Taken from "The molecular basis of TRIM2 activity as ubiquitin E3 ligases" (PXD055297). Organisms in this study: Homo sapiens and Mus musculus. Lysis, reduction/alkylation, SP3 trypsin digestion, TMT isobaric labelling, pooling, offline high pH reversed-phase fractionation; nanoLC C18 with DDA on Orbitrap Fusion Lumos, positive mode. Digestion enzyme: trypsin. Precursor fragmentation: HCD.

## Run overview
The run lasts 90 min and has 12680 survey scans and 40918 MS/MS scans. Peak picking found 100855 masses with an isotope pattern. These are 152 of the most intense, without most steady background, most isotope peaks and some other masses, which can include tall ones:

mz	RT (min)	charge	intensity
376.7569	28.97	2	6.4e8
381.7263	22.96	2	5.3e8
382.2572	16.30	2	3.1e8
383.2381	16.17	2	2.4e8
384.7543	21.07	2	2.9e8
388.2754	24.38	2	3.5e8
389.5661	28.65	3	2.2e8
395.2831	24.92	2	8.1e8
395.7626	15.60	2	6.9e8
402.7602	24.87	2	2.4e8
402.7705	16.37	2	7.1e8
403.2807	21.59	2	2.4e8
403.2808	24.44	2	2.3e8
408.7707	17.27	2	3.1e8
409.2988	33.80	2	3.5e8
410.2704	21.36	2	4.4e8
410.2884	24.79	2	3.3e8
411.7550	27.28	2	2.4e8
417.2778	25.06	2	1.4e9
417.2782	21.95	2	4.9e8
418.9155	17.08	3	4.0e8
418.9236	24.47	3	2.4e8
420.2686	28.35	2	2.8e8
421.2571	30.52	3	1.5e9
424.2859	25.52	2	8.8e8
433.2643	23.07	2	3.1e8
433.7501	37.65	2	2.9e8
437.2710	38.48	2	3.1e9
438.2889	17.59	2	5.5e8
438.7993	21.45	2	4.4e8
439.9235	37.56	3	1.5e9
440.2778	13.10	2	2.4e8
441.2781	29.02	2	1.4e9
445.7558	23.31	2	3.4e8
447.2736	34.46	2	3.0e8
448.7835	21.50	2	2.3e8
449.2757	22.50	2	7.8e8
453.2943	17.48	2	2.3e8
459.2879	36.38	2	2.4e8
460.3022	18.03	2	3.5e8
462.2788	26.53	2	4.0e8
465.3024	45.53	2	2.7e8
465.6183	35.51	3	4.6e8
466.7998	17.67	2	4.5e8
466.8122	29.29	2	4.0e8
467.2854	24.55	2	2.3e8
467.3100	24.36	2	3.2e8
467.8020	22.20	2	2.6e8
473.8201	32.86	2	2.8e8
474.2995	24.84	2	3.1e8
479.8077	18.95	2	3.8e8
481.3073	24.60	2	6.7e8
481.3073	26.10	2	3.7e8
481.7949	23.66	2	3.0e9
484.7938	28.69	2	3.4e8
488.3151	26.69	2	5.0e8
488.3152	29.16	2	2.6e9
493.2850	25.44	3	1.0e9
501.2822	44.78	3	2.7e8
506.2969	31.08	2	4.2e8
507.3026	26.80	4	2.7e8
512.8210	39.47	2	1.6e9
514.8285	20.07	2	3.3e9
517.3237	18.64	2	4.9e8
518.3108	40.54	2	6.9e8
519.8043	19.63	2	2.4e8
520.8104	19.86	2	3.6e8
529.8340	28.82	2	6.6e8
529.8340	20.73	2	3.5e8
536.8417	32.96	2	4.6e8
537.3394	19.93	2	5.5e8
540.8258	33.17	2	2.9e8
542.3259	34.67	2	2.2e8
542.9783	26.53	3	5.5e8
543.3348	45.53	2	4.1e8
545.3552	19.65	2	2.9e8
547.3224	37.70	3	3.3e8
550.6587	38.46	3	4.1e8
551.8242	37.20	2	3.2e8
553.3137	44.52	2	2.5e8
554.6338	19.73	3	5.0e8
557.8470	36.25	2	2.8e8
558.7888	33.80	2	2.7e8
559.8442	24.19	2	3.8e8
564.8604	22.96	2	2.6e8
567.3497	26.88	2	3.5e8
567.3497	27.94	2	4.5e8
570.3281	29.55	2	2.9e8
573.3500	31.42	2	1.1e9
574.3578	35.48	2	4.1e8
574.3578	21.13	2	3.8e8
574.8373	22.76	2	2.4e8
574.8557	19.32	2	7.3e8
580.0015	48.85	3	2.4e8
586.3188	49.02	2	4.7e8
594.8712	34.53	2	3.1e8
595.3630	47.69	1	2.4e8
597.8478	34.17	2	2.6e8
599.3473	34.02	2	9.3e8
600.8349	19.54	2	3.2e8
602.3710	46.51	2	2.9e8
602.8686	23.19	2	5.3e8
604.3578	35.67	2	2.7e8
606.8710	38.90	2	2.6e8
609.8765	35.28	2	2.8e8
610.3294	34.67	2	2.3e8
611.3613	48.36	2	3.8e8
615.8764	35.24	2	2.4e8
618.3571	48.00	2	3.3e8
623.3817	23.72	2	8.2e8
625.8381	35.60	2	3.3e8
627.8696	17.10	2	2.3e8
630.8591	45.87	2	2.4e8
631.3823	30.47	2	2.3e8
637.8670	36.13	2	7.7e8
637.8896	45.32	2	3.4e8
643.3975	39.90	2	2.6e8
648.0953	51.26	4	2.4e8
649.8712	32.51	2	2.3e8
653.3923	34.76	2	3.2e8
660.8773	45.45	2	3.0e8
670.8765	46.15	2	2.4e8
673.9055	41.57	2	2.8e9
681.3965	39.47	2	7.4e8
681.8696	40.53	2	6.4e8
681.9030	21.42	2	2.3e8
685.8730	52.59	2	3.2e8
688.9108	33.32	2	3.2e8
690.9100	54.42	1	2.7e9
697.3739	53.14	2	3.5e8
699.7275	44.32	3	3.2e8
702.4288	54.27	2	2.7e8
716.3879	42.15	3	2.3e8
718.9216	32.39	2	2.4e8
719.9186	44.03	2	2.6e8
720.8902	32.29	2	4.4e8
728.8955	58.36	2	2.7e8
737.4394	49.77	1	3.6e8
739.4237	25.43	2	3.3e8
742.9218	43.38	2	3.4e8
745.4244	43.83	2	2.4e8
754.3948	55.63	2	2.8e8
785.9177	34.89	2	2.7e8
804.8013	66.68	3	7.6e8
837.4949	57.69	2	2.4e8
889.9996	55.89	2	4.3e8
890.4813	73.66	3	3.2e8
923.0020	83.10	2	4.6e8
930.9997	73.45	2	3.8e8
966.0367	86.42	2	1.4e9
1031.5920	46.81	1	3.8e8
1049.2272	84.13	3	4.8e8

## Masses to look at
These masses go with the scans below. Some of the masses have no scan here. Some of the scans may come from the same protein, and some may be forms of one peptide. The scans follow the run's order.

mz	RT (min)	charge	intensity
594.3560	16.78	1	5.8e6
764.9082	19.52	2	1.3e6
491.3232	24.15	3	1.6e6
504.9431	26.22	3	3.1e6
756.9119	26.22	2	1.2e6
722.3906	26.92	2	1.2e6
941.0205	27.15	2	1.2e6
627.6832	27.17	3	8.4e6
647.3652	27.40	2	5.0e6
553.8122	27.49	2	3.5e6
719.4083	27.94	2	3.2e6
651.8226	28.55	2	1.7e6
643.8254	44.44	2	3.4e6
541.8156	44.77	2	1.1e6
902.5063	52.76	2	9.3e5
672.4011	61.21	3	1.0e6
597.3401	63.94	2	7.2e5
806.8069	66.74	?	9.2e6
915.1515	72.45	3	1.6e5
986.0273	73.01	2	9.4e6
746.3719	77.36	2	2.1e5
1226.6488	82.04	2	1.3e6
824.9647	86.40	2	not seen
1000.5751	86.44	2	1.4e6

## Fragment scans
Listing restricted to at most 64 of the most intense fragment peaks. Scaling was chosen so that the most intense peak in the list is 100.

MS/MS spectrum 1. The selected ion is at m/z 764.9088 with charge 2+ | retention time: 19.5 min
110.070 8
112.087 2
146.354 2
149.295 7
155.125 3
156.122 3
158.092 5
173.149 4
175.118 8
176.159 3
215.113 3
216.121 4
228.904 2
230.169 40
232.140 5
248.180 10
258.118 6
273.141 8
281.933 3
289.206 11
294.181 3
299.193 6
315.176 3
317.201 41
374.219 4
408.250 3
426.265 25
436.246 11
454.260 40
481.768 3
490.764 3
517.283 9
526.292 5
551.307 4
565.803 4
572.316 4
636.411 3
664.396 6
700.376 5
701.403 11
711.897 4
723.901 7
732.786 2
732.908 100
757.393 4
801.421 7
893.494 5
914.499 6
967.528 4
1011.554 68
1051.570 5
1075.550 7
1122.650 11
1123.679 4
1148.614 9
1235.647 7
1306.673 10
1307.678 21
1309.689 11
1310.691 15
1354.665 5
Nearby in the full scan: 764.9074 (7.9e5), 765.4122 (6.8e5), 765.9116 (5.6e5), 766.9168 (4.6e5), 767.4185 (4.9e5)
Possible identities:
1) [TMT6plex]-SHPLTQSAVM[Oxidation]GR | 0.99
Interpreted peaks: H immonium 110.070, R-17 immonium 112.087, y1-17 158.092, y1 175.118, y2-17 215.113, cleaved tag 230.169, y2 232.140, a1 289.206, y3-64 315.176, b1 317.201, a2 426.265, b2-18 436.246, b2 454.260, b7-18(2+) 481.768, b7(2+) 490.764, b8-18(2+) 517.283, b8(2+) 526.292, b3 551.307, y6-64 572.316, b4 664.396, y7-64 700.376, p-64(2+) 732.908, y8-64 801.421, b6 893.494, y9-64 914.499, y10-64 1011.554, b8 1051.570, y10 1075.550, y11-64 1148.614

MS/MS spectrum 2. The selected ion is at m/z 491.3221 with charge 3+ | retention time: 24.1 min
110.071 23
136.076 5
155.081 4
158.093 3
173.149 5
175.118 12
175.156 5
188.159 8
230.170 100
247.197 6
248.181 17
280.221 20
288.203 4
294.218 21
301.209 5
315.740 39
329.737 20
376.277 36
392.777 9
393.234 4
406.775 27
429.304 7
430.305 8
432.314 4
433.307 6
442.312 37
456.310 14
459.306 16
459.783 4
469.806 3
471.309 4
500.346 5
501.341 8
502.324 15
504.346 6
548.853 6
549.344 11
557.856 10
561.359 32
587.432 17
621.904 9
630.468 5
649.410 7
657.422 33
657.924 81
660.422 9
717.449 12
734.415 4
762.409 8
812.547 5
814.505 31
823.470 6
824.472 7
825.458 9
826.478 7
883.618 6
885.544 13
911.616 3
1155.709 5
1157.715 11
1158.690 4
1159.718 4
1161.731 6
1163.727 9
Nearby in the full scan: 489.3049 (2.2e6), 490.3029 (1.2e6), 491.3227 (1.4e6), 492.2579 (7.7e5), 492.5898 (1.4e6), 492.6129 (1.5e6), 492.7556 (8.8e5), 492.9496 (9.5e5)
Possible identities:
1) [TMT6plex]-K[TMT6plex]APGVANK[TMT6plex] | 0.99
Interpreted peaks: cleaved tag 230.170, b1(2+) 294.218, b2(2+) 329.737, y1 376.277, b4(2+) 406.775, b5(2+) 456.310, b7(2+) 548.853, y3 561.359, b1 587.432, a2 630.468, y4 660.422, y5 717.449, b4 812.547, y6 814.505, a5 883.618, y7 885.544, b5 911.616

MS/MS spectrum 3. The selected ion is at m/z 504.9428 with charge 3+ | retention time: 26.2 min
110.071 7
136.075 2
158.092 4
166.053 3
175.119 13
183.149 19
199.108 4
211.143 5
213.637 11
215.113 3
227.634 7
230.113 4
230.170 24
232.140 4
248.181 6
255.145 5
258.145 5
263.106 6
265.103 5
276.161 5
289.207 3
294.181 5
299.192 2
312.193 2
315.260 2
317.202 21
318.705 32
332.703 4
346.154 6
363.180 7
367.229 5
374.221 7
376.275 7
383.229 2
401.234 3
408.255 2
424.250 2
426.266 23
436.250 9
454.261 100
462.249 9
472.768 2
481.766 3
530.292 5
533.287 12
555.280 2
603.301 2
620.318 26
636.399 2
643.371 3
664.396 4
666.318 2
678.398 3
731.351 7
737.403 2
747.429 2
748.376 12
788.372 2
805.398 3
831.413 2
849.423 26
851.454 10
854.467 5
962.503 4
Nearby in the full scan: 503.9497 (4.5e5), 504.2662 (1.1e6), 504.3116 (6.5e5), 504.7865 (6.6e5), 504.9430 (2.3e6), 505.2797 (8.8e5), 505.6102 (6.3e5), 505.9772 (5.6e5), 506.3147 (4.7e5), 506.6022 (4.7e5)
Compared with scan 1, this peptide measures about 16.00 Da lighter. The peaks in common include that scan's b1, b2, b4, y1 and y2.
Possible identities:
1) [TMT6plex]-SHPLTQSAVMGR | 0.99
Interpreted peaks: H immonium 110.071, y1-17 158.092, y1 175.119, int. PL-28 183.149, int. PL 211.143, y2-17 215.113, b2(2+) 227.634, int. TQ 230.113, cleaved tag 230.170, y2 232.140, int. SAV 258.145, b3(2+) 276.161, a1 289.207, int. PLT-18 294.181, int. PLT 312.193, b1 317.202, b4(2+) 332.703, y3-17 346.154, y3 363.180, b5-18(2+) 374.221, b5(2+) 383.229, a2 426.266, b2-18 436.250, b2 454.261, y4 462.249, y5 533.287, y6 620.318, a4 636.399, b4 664.396, y7-17 731.351, b5-18 747.429, y7 748.376, y8-18 831.413, y8 849.423, y9 962.503

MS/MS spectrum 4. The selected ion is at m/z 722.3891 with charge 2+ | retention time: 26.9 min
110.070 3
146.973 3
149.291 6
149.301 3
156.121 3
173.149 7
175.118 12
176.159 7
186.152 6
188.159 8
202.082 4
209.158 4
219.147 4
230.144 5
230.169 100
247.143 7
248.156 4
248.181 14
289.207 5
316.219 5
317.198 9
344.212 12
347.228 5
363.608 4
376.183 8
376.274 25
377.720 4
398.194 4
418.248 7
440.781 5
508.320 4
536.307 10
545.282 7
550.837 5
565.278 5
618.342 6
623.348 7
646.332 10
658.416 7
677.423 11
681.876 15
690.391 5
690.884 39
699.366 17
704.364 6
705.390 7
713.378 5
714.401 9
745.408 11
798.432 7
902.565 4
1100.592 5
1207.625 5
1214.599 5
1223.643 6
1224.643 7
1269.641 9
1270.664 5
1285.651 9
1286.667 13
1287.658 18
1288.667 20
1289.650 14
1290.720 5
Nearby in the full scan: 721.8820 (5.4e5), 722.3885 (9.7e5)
Possible identities:
1) [TMT6plex]-NSNTVYC[Carbamidomethyl]K[TMT6plex] | 0.85
Interpreted peaks: cleaved tag 230.169, a1 316.219, b1 344.212, y1 376.274, y2 536.307, b3 545.282, a4 618.342, b4 646.332, y3 699.366, p-18(2+) 713.378, b5 745.408, y4 798.432

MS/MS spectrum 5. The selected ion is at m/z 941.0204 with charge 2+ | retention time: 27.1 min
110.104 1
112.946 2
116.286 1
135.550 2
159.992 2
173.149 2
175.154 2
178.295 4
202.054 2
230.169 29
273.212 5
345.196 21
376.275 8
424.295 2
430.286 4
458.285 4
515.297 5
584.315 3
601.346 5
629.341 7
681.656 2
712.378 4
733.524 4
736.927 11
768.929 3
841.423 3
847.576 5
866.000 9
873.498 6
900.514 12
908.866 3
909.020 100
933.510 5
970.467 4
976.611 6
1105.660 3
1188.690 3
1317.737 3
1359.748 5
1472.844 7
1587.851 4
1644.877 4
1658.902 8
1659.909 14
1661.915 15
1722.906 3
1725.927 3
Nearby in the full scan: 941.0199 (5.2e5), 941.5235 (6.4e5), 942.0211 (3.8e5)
Possible identities:
1) [TMT6plex]-DLGNM[Oxidation]EENK[TMT6plex]K[TMT6plex] | 0.99
Interpreted peaks: cleaved tag 230.169, b1 345.196, y1 376.275, a2 430.286, b2 458.285, b3 515.297, a4 601.346, b4 629.341, y8(2+) 712.378, y2 733.524, y9-64(2+) 736.927, y9(2+) 768.929, b6-64 841.423, y3 847.576, p-64(2+) 909.020, b7-64 970.467, y4 976.611, y5 1105.660, y6-64 1188.690, y9-64 1472.844

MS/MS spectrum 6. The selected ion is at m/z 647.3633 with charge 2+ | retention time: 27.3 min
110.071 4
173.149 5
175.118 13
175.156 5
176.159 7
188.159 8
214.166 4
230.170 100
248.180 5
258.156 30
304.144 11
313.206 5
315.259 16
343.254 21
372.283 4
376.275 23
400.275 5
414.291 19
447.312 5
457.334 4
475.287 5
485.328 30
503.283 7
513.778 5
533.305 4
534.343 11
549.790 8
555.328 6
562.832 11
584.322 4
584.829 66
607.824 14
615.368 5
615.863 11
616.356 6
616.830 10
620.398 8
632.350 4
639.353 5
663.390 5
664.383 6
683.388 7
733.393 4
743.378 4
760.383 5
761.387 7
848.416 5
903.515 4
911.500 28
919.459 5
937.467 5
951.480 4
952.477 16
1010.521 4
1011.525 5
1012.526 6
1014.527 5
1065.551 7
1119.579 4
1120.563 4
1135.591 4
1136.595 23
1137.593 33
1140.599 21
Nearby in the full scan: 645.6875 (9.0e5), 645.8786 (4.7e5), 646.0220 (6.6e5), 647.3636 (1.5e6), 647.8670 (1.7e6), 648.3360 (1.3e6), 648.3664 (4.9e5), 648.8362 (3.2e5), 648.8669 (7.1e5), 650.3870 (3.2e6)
Possible identities:
1) [TMT6plex]-LC[Carbamidomethyl]QESAK[TMT6plex] | 0.90
Interpreted peaks: cleaved tag 230.170, a1 315.259, b1 343.254, y1 376.275, y2 447.312, a2 475.287, b2 503.283, y3 534.343, y4 663.390, b4 760.383, y6 951.480

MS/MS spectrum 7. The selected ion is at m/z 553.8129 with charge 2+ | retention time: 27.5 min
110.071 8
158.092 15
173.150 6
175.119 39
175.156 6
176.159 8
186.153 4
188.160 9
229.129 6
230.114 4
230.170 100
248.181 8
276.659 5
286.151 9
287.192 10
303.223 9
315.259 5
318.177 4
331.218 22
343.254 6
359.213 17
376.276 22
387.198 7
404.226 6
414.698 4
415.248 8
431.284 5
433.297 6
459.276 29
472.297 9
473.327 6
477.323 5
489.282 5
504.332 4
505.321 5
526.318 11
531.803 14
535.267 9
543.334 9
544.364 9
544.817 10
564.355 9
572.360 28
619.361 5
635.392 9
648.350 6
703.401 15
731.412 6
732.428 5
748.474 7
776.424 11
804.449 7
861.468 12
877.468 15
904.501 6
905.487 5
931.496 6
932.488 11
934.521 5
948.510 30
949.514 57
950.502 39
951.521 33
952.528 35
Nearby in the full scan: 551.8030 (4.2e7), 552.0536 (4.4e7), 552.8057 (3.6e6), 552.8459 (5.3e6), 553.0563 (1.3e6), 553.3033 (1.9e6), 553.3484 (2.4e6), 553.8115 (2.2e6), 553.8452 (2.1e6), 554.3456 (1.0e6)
Possible identities:
1) [TMT6plex]-TQIMTGAR | 0.99
Interpreted peaks: y1-17 158.092, y1 175.119, y2-17 229.129, int. TGA 230.114, cleaved tag 230.170, y3-17 286.151, a1 303.223, b1 331.218, y4-17 387.198, y4 404.226, a2 431.284, b2 459.276, y5 535.267, a3 544.364, b3 572.360, y6 648.350, b4 703.401, b5 804.449, b6 861.468

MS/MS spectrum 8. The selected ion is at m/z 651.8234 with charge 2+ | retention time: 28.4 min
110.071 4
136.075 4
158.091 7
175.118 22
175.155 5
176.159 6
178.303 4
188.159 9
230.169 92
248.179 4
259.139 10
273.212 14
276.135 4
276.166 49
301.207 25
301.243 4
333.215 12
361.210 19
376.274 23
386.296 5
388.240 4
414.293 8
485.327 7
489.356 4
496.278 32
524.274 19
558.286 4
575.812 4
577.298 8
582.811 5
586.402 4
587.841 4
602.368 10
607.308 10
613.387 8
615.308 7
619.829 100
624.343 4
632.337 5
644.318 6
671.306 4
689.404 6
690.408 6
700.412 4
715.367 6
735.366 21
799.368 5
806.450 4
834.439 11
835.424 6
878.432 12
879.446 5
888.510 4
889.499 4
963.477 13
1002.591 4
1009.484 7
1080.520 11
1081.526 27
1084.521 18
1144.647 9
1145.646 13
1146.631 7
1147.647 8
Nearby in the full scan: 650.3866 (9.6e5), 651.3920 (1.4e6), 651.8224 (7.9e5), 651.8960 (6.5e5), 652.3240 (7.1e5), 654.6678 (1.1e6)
Possible identities:
1) [TMT6plex]-MYM[Oxidation]QVETR | 0.99
Interpreted peaks: Y immonium 136.075, y1-17 158.091, y1 175.118, cleaved tag 230.169, y2-17 259.139, y2 276.166, a1 333.215, b1 361.210, a2 496.278, b2 524.274, b3-64 607.308, y5-17 615.308, y5 632.337, b3 671.306, y6-64 715.367, b4-64 735.366, b4 799.368, b5-64 834.439, y7-64 878.432, b6-64 963.477

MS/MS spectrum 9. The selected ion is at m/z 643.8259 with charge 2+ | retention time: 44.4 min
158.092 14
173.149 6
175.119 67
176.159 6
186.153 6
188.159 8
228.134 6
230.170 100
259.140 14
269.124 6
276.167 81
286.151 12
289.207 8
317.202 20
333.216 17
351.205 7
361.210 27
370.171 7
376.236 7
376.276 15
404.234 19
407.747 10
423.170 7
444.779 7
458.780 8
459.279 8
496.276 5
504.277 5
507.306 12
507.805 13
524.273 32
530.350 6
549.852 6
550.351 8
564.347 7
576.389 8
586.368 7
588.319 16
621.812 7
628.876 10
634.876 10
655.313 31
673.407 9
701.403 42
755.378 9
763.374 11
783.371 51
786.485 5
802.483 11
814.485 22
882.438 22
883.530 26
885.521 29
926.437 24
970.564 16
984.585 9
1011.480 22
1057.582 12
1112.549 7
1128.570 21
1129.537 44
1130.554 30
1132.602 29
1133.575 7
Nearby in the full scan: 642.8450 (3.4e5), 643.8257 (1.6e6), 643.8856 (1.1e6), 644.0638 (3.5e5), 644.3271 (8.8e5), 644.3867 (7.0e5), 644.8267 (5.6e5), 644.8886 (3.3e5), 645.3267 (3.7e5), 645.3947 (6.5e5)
Compared with scan 8, the neutral mass is about 15.99 Da lighter. The peaks in common include that scan's b1, b2, y1 and y2. Moved by the same mass: scan 8's b3 to 655.313, b4 to 783.371.
Possible identities:
1) [TMT6plex]-MYMQVETR | 0.99
Interpreted peaks: y1-17 158.092, y1 175.119, cleaved tag 230.170, y2-17 259.140, y2 276.167, a1 333.216, b1 361.210, int. YMQ 423.170, a2 496.276, y4 504.277, b2 524.273, b3 655.313, a4 755.378, y6 763.374, b4 783.371, b5 882.438, y7 926.437, b6 1011.480

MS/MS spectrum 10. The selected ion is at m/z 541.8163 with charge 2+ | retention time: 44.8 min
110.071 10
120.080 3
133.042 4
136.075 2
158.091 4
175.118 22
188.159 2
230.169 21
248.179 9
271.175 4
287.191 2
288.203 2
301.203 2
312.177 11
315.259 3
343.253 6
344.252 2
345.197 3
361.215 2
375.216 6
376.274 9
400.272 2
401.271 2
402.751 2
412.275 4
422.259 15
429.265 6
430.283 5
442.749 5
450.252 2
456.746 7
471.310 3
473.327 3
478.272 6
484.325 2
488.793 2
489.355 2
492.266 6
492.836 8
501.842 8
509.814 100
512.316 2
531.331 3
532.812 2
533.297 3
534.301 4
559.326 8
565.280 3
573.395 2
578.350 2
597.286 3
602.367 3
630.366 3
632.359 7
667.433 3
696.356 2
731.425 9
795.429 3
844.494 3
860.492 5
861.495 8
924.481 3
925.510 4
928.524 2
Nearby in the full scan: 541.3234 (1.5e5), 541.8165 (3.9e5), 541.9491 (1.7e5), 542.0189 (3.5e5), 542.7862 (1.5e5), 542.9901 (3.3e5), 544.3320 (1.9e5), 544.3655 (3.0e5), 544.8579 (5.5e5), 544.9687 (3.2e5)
Possible identities:
1) [TMT6plex]-GYM[Oxidation]VVLR | 0.99
Interpreted peaks: Y immonium 136.075, y1-17 158.091, y1 175.118, cleaved tag 230.169, y2-17 271.175, b1 287.191, y2 288.203, a2 422.259, b2 450.252, p-64(2+) 509.814, p-18(2+) 532.812, p-17(2+) 533.297, b3 597.286, b4-64 632.359, b4 696.356, b5-64 731.425, b5 795.429

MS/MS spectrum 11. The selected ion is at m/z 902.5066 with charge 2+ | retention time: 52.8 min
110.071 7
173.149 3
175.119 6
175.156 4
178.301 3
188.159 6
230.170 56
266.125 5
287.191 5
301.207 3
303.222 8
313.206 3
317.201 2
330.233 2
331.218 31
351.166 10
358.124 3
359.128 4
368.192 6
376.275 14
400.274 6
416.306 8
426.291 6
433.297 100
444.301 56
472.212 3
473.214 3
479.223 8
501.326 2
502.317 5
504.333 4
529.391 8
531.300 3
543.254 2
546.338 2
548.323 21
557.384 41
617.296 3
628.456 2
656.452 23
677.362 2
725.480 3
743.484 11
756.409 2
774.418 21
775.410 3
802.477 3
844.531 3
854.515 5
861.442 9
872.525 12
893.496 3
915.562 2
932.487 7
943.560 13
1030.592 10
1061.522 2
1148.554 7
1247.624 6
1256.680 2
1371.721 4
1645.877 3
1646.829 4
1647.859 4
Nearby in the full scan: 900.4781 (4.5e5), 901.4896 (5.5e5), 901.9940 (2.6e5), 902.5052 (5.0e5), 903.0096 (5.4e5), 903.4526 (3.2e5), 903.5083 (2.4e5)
Possible identities:
1) [TMT6plex]-TLIVSEASPEN[Deamidated]GK[TMT6plex] | 0.99
Interpreted peaks: cleaved tag 230.170, a1 303.222, b1 331.218, y1 376.275, a2 416.306, b2-18 426.291, y2 433.297, b2 444.301, a3 529.391, y3-17 531.300, y3 548.323, b3 557.384, a4 628.456, b4 656.452, y4 677.362, b5-18 725.480, b5 743.484, y5-18 756.409, y5 774.418, a6 844.531, b6-18 854.515, y6 861.442, b6 872.525, p-18(2+) 893.496, a7 915.562, y7 932.487, b7 943.560, b8 1030.592, y8 1061.522, y9 1148.554, y10 1247.624, b10 1256.680, b11 1371.721

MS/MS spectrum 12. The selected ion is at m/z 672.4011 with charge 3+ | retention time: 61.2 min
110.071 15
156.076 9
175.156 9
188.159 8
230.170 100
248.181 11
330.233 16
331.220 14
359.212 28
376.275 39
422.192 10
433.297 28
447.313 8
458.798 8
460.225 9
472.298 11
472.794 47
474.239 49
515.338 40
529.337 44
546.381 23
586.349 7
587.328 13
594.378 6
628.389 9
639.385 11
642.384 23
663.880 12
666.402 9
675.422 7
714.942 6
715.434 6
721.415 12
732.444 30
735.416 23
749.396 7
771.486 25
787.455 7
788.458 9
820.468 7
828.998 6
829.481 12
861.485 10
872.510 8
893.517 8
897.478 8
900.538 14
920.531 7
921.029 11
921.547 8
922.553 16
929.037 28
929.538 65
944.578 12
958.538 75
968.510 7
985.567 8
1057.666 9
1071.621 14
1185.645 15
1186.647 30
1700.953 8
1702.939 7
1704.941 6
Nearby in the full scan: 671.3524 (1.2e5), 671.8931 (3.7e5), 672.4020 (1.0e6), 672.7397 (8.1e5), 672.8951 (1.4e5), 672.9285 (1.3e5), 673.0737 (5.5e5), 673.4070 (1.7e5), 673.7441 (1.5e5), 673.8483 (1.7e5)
Possible identities:
1) [TMT6plex]-EDLK[TMT6plex]LPEGELGK[TMT6plex] | 0.90
Interpreted peaks: cleaved tag 230.170, a1 331.220, b1 359.212, y1 376.275, y2 433.297, b4(2+) 472.794, b2 474.239, b5(2+) 529.337, y3 546.381, b3 587.328, b7(2+) 642.384, p-18(3+) 666.402, y4 675.422, y9(2+) 714.942, y5 732.444, b9(2+) 735.416, y10(2+) 771.486, b11(2+) 820.468, y11(2+) 828.998, y6 861.485, b4 944.578, y7 958.538, b5 1057.666, y8 1071.621

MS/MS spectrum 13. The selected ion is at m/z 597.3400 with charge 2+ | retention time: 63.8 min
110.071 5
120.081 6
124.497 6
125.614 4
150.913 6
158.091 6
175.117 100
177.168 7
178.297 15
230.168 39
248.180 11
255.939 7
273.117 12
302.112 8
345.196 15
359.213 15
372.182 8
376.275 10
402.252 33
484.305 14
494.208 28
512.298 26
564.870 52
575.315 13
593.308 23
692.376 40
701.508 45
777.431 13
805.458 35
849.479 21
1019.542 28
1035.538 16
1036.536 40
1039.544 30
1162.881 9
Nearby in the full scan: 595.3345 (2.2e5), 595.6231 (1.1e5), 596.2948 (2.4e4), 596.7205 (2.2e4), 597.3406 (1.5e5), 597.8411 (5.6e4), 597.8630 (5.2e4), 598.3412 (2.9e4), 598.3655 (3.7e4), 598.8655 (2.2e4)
Possible identities:
1) [TMT6plex]-DFTVLVDR | 0.80
Interpreted peaks: F immonium 120.081, y1-17 158.091, y1 175.117, cleaved tag 230.168, y2-17 273.117, b1 345.196, y3-17 372.182, b3 593.308, b4 692.376, b5 805.458, y7 849.479

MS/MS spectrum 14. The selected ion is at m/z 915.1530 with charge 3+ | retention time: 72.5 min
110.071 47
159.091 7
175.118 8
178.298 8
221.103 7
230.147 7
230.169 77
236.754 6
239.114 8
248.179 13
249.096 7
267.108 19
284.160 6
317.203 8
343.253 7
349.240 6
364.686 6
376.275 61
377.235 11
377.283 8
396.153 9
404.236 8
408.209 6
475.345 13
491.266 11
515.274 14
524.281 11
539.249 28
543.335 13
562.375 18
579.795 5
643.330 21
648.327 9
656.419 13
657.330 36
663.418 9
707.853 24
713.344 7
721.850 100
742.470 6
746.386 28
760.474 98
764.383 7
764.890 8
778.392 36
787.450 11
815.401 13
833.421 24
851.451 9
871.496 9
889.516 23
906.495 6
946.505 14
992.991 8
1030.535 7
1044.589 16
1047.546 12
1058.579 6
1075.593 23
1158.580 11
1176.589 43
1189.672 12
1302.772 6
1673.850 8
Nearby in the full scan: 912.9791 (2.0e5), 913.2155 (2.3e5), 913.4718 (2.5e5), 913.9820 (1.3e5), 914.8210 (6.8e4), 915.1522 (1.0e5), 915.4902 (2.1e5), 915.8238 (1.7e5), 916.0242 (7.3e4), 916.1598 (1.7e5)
Possible identities:
1) [TMT6plex]-SSSPSASLTEHELLWEPTSVK[TMT6plex] | 0.99
Interpreted peaks: H immonium 110.071, W immonium 159.091, cleaved tag 230.169, int. EH-28 239.114, int. EH-18 249.096, int. EH 267.108, b1 317.203, y1 376.275, int. EHE 396.153, b2 404.236, y2 475.345, b3 491.266, y3 562.375, b11-18(2+) 648.327, b11(2+) 657.330, y4 663.418, b12(2+) 721.850, y5-18 742.470, b6 746.386, y5 760.474, b13(2+) 778.392, b7-18 815.401, b7 833.421, y6-18 871.496, y6 889.516, b8 946.505, b9 1047.546, y7-17 1058.579, y7 1075.593, b10-18 1158.580, b10 1176.589

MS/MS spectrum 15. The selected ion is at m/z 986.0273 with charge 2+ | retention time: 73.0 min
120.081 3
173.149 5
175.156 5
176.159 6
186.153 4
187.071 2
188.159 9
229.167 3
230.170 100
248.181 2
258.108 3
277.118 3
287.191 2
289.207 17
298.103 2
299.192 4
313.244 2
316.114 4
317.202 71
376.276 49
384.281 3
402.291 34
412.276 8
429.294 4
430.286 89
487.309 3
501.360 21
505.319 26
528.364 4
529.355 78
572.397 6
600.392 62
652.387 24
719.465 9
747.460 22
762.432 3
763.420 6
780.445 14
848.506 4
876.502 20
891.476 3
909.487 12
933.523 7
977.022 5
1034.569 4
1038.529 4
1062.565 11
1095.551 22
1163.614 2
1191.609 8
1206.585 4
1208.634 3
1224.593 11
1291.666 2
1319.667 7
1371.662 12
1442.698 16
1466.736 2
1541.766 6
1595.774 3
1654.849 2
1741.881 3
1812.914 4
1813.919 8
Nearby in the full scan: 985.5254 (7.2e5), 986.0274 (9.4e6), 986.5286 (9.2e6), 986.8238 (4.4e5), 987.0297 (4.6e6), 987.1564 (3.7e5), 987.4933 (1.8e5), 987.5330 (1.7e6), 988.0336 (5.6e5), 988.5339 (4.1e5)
Possible identities:
1) [TMT6plex]-SLVAFEGEEQFEK[TMT6plex] | 0.99
Interpreted peaks: F immonium 120.081, int. EG 187.071, cleaved tag 230.170, int. EQ 258.108, int. FE 277.118, a1 289.207, int. EGE-18 298.103, int. EGE 316.114, b1 317.202, y1 376.276, a2 402.291, b2-18 412.276, b2 430.286, y2-18 487.309, a3 501.360, y2 505.319, b3 529.355, a4 572.397, b4 600.392, y3 652.387, a5 719.465, b5 747.460, y4-18 762.432, y4-17 763.420, y4 780.445, a6 848.506, b6 876.502, y5-18 891.476, y5 909.487, b7 933.523, p-18(2+) 977.022, a8 1034.569, y6 1038.529, b8 1062.565, y7 1095.551, a9 1163.614, b9 1191.609, y8-18 1206.585, y8 1224.593, a10 1291.666, b10 1319.667, y9 1371.662, y10 1442.698, b11 1466.736, y11 1541.766, b12 1595.774, y12 1654.849

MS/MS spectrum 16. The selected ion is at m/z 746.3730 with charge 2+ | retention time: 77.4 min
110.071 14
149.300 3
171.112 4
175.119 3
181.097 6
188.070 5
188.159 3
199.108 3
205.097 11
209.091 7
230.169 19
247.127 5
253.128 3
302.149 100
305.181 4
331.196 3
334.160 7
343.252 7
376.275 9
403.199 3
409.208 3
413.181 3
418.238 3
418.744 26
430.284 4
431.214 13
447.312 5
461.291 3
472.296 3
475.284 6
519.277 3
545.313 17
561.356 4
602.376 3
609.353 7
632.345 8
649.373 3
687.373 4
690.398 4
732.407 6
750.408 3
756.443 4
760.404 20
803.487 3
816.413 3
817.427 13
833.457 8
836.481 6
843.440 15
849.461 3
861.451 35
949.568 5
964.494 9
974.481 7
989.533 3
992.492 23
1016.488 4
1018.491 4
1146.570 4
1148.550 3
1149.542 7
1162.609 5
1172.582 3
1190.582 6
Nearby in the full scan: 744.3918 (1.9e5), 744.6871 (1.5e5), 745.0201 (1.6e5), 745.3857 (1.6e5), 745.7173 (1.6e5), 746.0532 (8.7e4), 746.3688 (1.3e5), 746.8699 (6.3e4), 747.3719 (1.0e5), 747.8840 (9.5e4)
Possible identities:
1) [TMT6plex]-LSDSQTMPTPW | 0.99
Interpreted peaks: int. PT-28 171.112, int. PT-18 181.097, int. PT 199.108, y1 205.097, cleaved tag 230.169, y2 302.149, b1 343.252, y3 403.199, b2 430.284, b3 545.313, b4 632.345, a5 732.407, b5 760.404, a6 833.457, b6-18 843.440, b6 861.451, a7 964.494, b7-18 974.481, b7 992.492, b9-18 1172.582, b9 1190.582

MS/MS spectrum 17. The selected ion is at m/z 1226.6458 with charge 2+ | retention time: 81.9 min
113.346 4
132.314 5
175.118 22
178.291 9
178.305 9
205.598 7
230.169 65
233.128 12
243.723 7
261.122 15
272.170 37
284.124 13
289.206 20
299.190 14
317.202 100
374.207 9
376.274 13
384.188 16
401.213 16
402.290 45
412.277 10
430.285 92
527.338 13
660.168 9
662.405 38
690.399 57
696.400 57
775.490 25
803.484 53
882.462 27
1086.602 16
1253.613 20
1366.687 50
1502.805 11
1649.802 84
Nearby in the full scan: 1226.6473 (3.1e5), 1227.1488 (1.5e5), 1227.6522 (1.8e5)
Possible identities:
1) [TMT6plex]-SLPYLPADIGNAEGEPVVPER | 0.99
Interpreted peaks: y1 175.118, cleaved tag 230.169, int. PY-28 233.128, int. PY 261.122, int. PAD 284.124, a1 289.206, b1 317.202, int. LPY 374.207, y3-17 384.188, y3 401.213, a2 402.290, b2-18 412.277, b2 430.285, b3 527.338, a4 662.405, b4 690.399, y6 696.400, a5 775.490, b5 803.484, y8 882.462, b8 1086.602, y12 1253.613, y13 1366.687, y16 1649.802

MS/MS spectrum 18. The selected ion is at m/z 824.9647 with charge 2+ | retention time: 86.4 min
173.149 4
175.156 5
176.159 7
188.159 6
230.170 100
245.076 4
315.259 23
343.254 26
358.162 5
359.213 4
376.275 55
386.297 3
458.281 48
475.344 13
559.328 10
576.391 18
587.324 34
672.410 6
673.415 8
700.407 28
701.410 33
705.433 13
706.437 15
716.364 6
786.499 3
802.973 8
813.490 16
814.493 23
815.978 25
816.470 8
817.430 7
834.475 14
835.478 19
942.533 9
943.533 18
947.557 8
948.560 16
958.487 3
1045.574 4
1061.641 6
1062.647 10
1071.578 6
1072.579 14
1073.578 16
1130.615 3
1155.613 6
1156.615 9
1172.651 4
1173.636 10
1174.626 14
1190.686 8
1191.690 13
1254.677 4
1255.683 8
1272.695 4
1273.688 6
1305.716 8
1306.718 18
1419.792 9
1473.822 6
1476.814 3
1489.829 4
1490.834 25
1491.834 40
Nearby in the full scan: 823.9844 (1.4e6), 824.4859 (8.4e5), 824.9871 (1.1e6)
Possible identities:
1) [TMT6plex]-ELEDLEAMIK[TMT6plex] | 0.85
Interpreted peaks: cleaved tag 230.170, b1 359.213, y1 376.275, y6-18(2+) 458.281, b4 716.364, b6 958.487, y9-18 1272.695, y9-17 1273.688
Likely interfering peptide: [TMT6plex]-IDELIEETVK[TMT6plex] (2+), giving y2 475.344, y3 576.391, b3 587.324, b4 700.407, y4 705.433, b5 813.490, y5 834.475, b6 942.533, y6 947.557, b7 1071.578

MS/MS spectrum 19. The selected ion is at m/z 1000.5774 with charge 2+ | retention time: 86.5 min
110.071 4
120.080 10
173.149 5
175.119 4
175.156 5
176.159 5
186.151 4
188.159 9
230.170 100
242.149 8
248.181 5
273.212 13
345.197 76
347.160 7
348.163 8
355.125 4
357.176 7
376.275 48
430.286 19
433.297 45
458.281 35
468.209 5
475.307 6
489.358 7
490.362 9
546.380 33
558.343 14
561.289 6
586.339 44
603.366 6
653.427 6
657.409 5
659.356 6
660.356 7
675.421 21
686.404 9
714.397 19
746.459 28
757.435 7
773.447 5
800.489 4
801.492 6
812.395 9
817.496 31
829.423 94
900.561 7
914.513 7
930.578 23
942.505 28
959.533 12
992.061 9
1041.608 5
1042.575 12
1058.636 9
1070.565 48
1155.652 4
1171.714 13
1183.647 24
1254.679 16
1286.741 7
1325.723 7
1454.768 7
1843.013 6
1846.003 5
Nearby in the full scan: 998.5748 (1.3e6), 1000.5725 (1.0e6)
Possible identities:
1) [TMT6plex]-DLQQDLQLAAELGK[TMT6plex] | 0.99
Interpreted peaks: cleaved tag 230.170, int. LQ 242.149, b1 345.197, int. QDL 357.176, y1 376.275, a2 430.286, y2 433.297, b2 458.281, y3 546.380, a3 558.343, b3 586.339, y4-18 657.409, y4 675.421, a4 686.404, b4 714.397, y5 746.459, b5-17 812.395, y6 817.496, b5 829.423, a6 914.513, y7 930.578, b6 942.505, p-17(2+) 992.061, y8-17 1041.608, a7 1042.575, y8 1058.636, b7 1070.565, a8 1155.652, y9 1171.714, b8 1183.647, b9 1254.679, y10 1286.741, b10 1325.723, b11 1454.768

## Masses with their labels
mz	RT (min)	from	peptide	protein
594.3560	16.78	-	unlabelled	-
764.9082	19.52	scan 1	[TMT6plex]-SHPLTQSAVM[Oxidation]GR	Cybc1
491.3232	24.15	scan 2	[TMT6plex]-K[TMT6plex]APGVANK[TMT6plex]	Cxadr
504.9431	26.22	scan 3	[TMT6plex]-SHPLTQSAVMGR	Cybc1
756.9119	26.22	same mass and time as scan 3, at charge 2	[TMT6plex]-SHPLTQSAVMGR	Cybc1
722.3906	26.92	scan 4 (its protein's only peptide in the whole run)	[TMT6plex]-NSNTVYC[Carbamidomethyl]K[TMT6plex]	Spry1 (rests on one peptide)
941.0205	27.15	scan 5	[TMT6plex]-DLGNM[Oxidation]EENK[TMT6plex]K[TMT6plex]	Alcam
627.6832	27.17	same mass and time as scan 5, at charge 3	[TMT6plex]-DLGNM[Oxidation]EENK[TMT6plex]K[TMT6plex]	Alcam
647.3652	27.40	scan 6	[TMT6plex]-LC[Carbamidomethyl]QESAK[TMT6plex]	Nsd2
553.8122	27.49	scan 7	[TMT6plex]-TQIMTGAR	Gprasp1
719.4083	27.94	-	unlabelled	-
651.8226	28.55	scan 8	[TMT6plex]-MYM[Oxidation]QVETR	Cybc1
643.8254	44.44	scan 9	[TMT6plex]-MYMQVETR	Cybc1
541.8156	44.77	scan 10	[TMT6plex]-GYM[Oxidation]VVLR	Cybc1
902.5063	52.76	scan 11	[TMT6plex]-TLIVSEASPEN[Deamidated]GK[TMT6plex]	Gprasp1
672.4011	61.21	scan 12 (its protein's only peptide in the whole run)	[TMT6plex]-EDLK[TMT6plex]LPEGELGK[TMT6plex]	Eif5a2 (rests on one peptide)
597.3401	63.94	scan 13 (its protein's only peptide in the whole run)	[TMT6plex]-DFTVLVDR (uncertain)	Pex1, if the peptide is right (rests on one peptide)
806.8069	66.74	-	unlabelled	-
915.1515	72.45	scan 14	[TMT6plex]-SSSPSASLTEHELLWEPTSVK[TMT6plex]	a variant or close relative of Nsd2
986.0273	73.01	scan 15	[TMT6plex]-SLVAFEGEEQFEK[TMT6plex]	Nsd2
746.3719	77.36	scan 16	[TMT6plex]-LSDSQTMPTPW	Cxadr
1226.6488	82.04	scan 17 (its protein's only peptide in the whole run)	[TMT6plex]-SLPYLPADIGNAEGEPVVPER	Gdap2 (rests on one peptide)
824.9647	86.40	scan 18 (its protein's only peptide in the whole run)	[TMT6plex]-ELEDLEAMIK[TMT6plex]	PRPF40A (rests on one peptide)
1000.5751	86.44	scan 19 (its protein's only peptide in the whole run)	[TMT6plex]-DLQQDLQLAAELGK[TMT6plex]	Cdr2 (rests on one peptide)

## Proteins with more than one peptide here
- Scans 1, 3, 8, 9 and 10: 3 peptides of Cytochrome b-245 chaperone 1 (Cybc1, Q3TYS2). These scans cover residues 1-8, 123-129 and 135-146 of its 187 residues.
- Scans 2 and 16: 2 peptides of Coxsackievirus and adenovirus receptor homolog (Cxadr, P97792). These scans cover residues 124-131 and 178-188 of its 365 residues.
- Scans 6, 14 and 15: 3 peptides of Histone-lysine N-methyltransferase NSD2 (Nsd2, Q8BVE8) or of its close relatives.
- Scans 7 and 11: 2 peptides of G-protein coupled receptor-associated sorting protein 1 (Gprasp1, Q5U4C1). These scans cover residues 42-49 and 916-928 of its 1347 residues.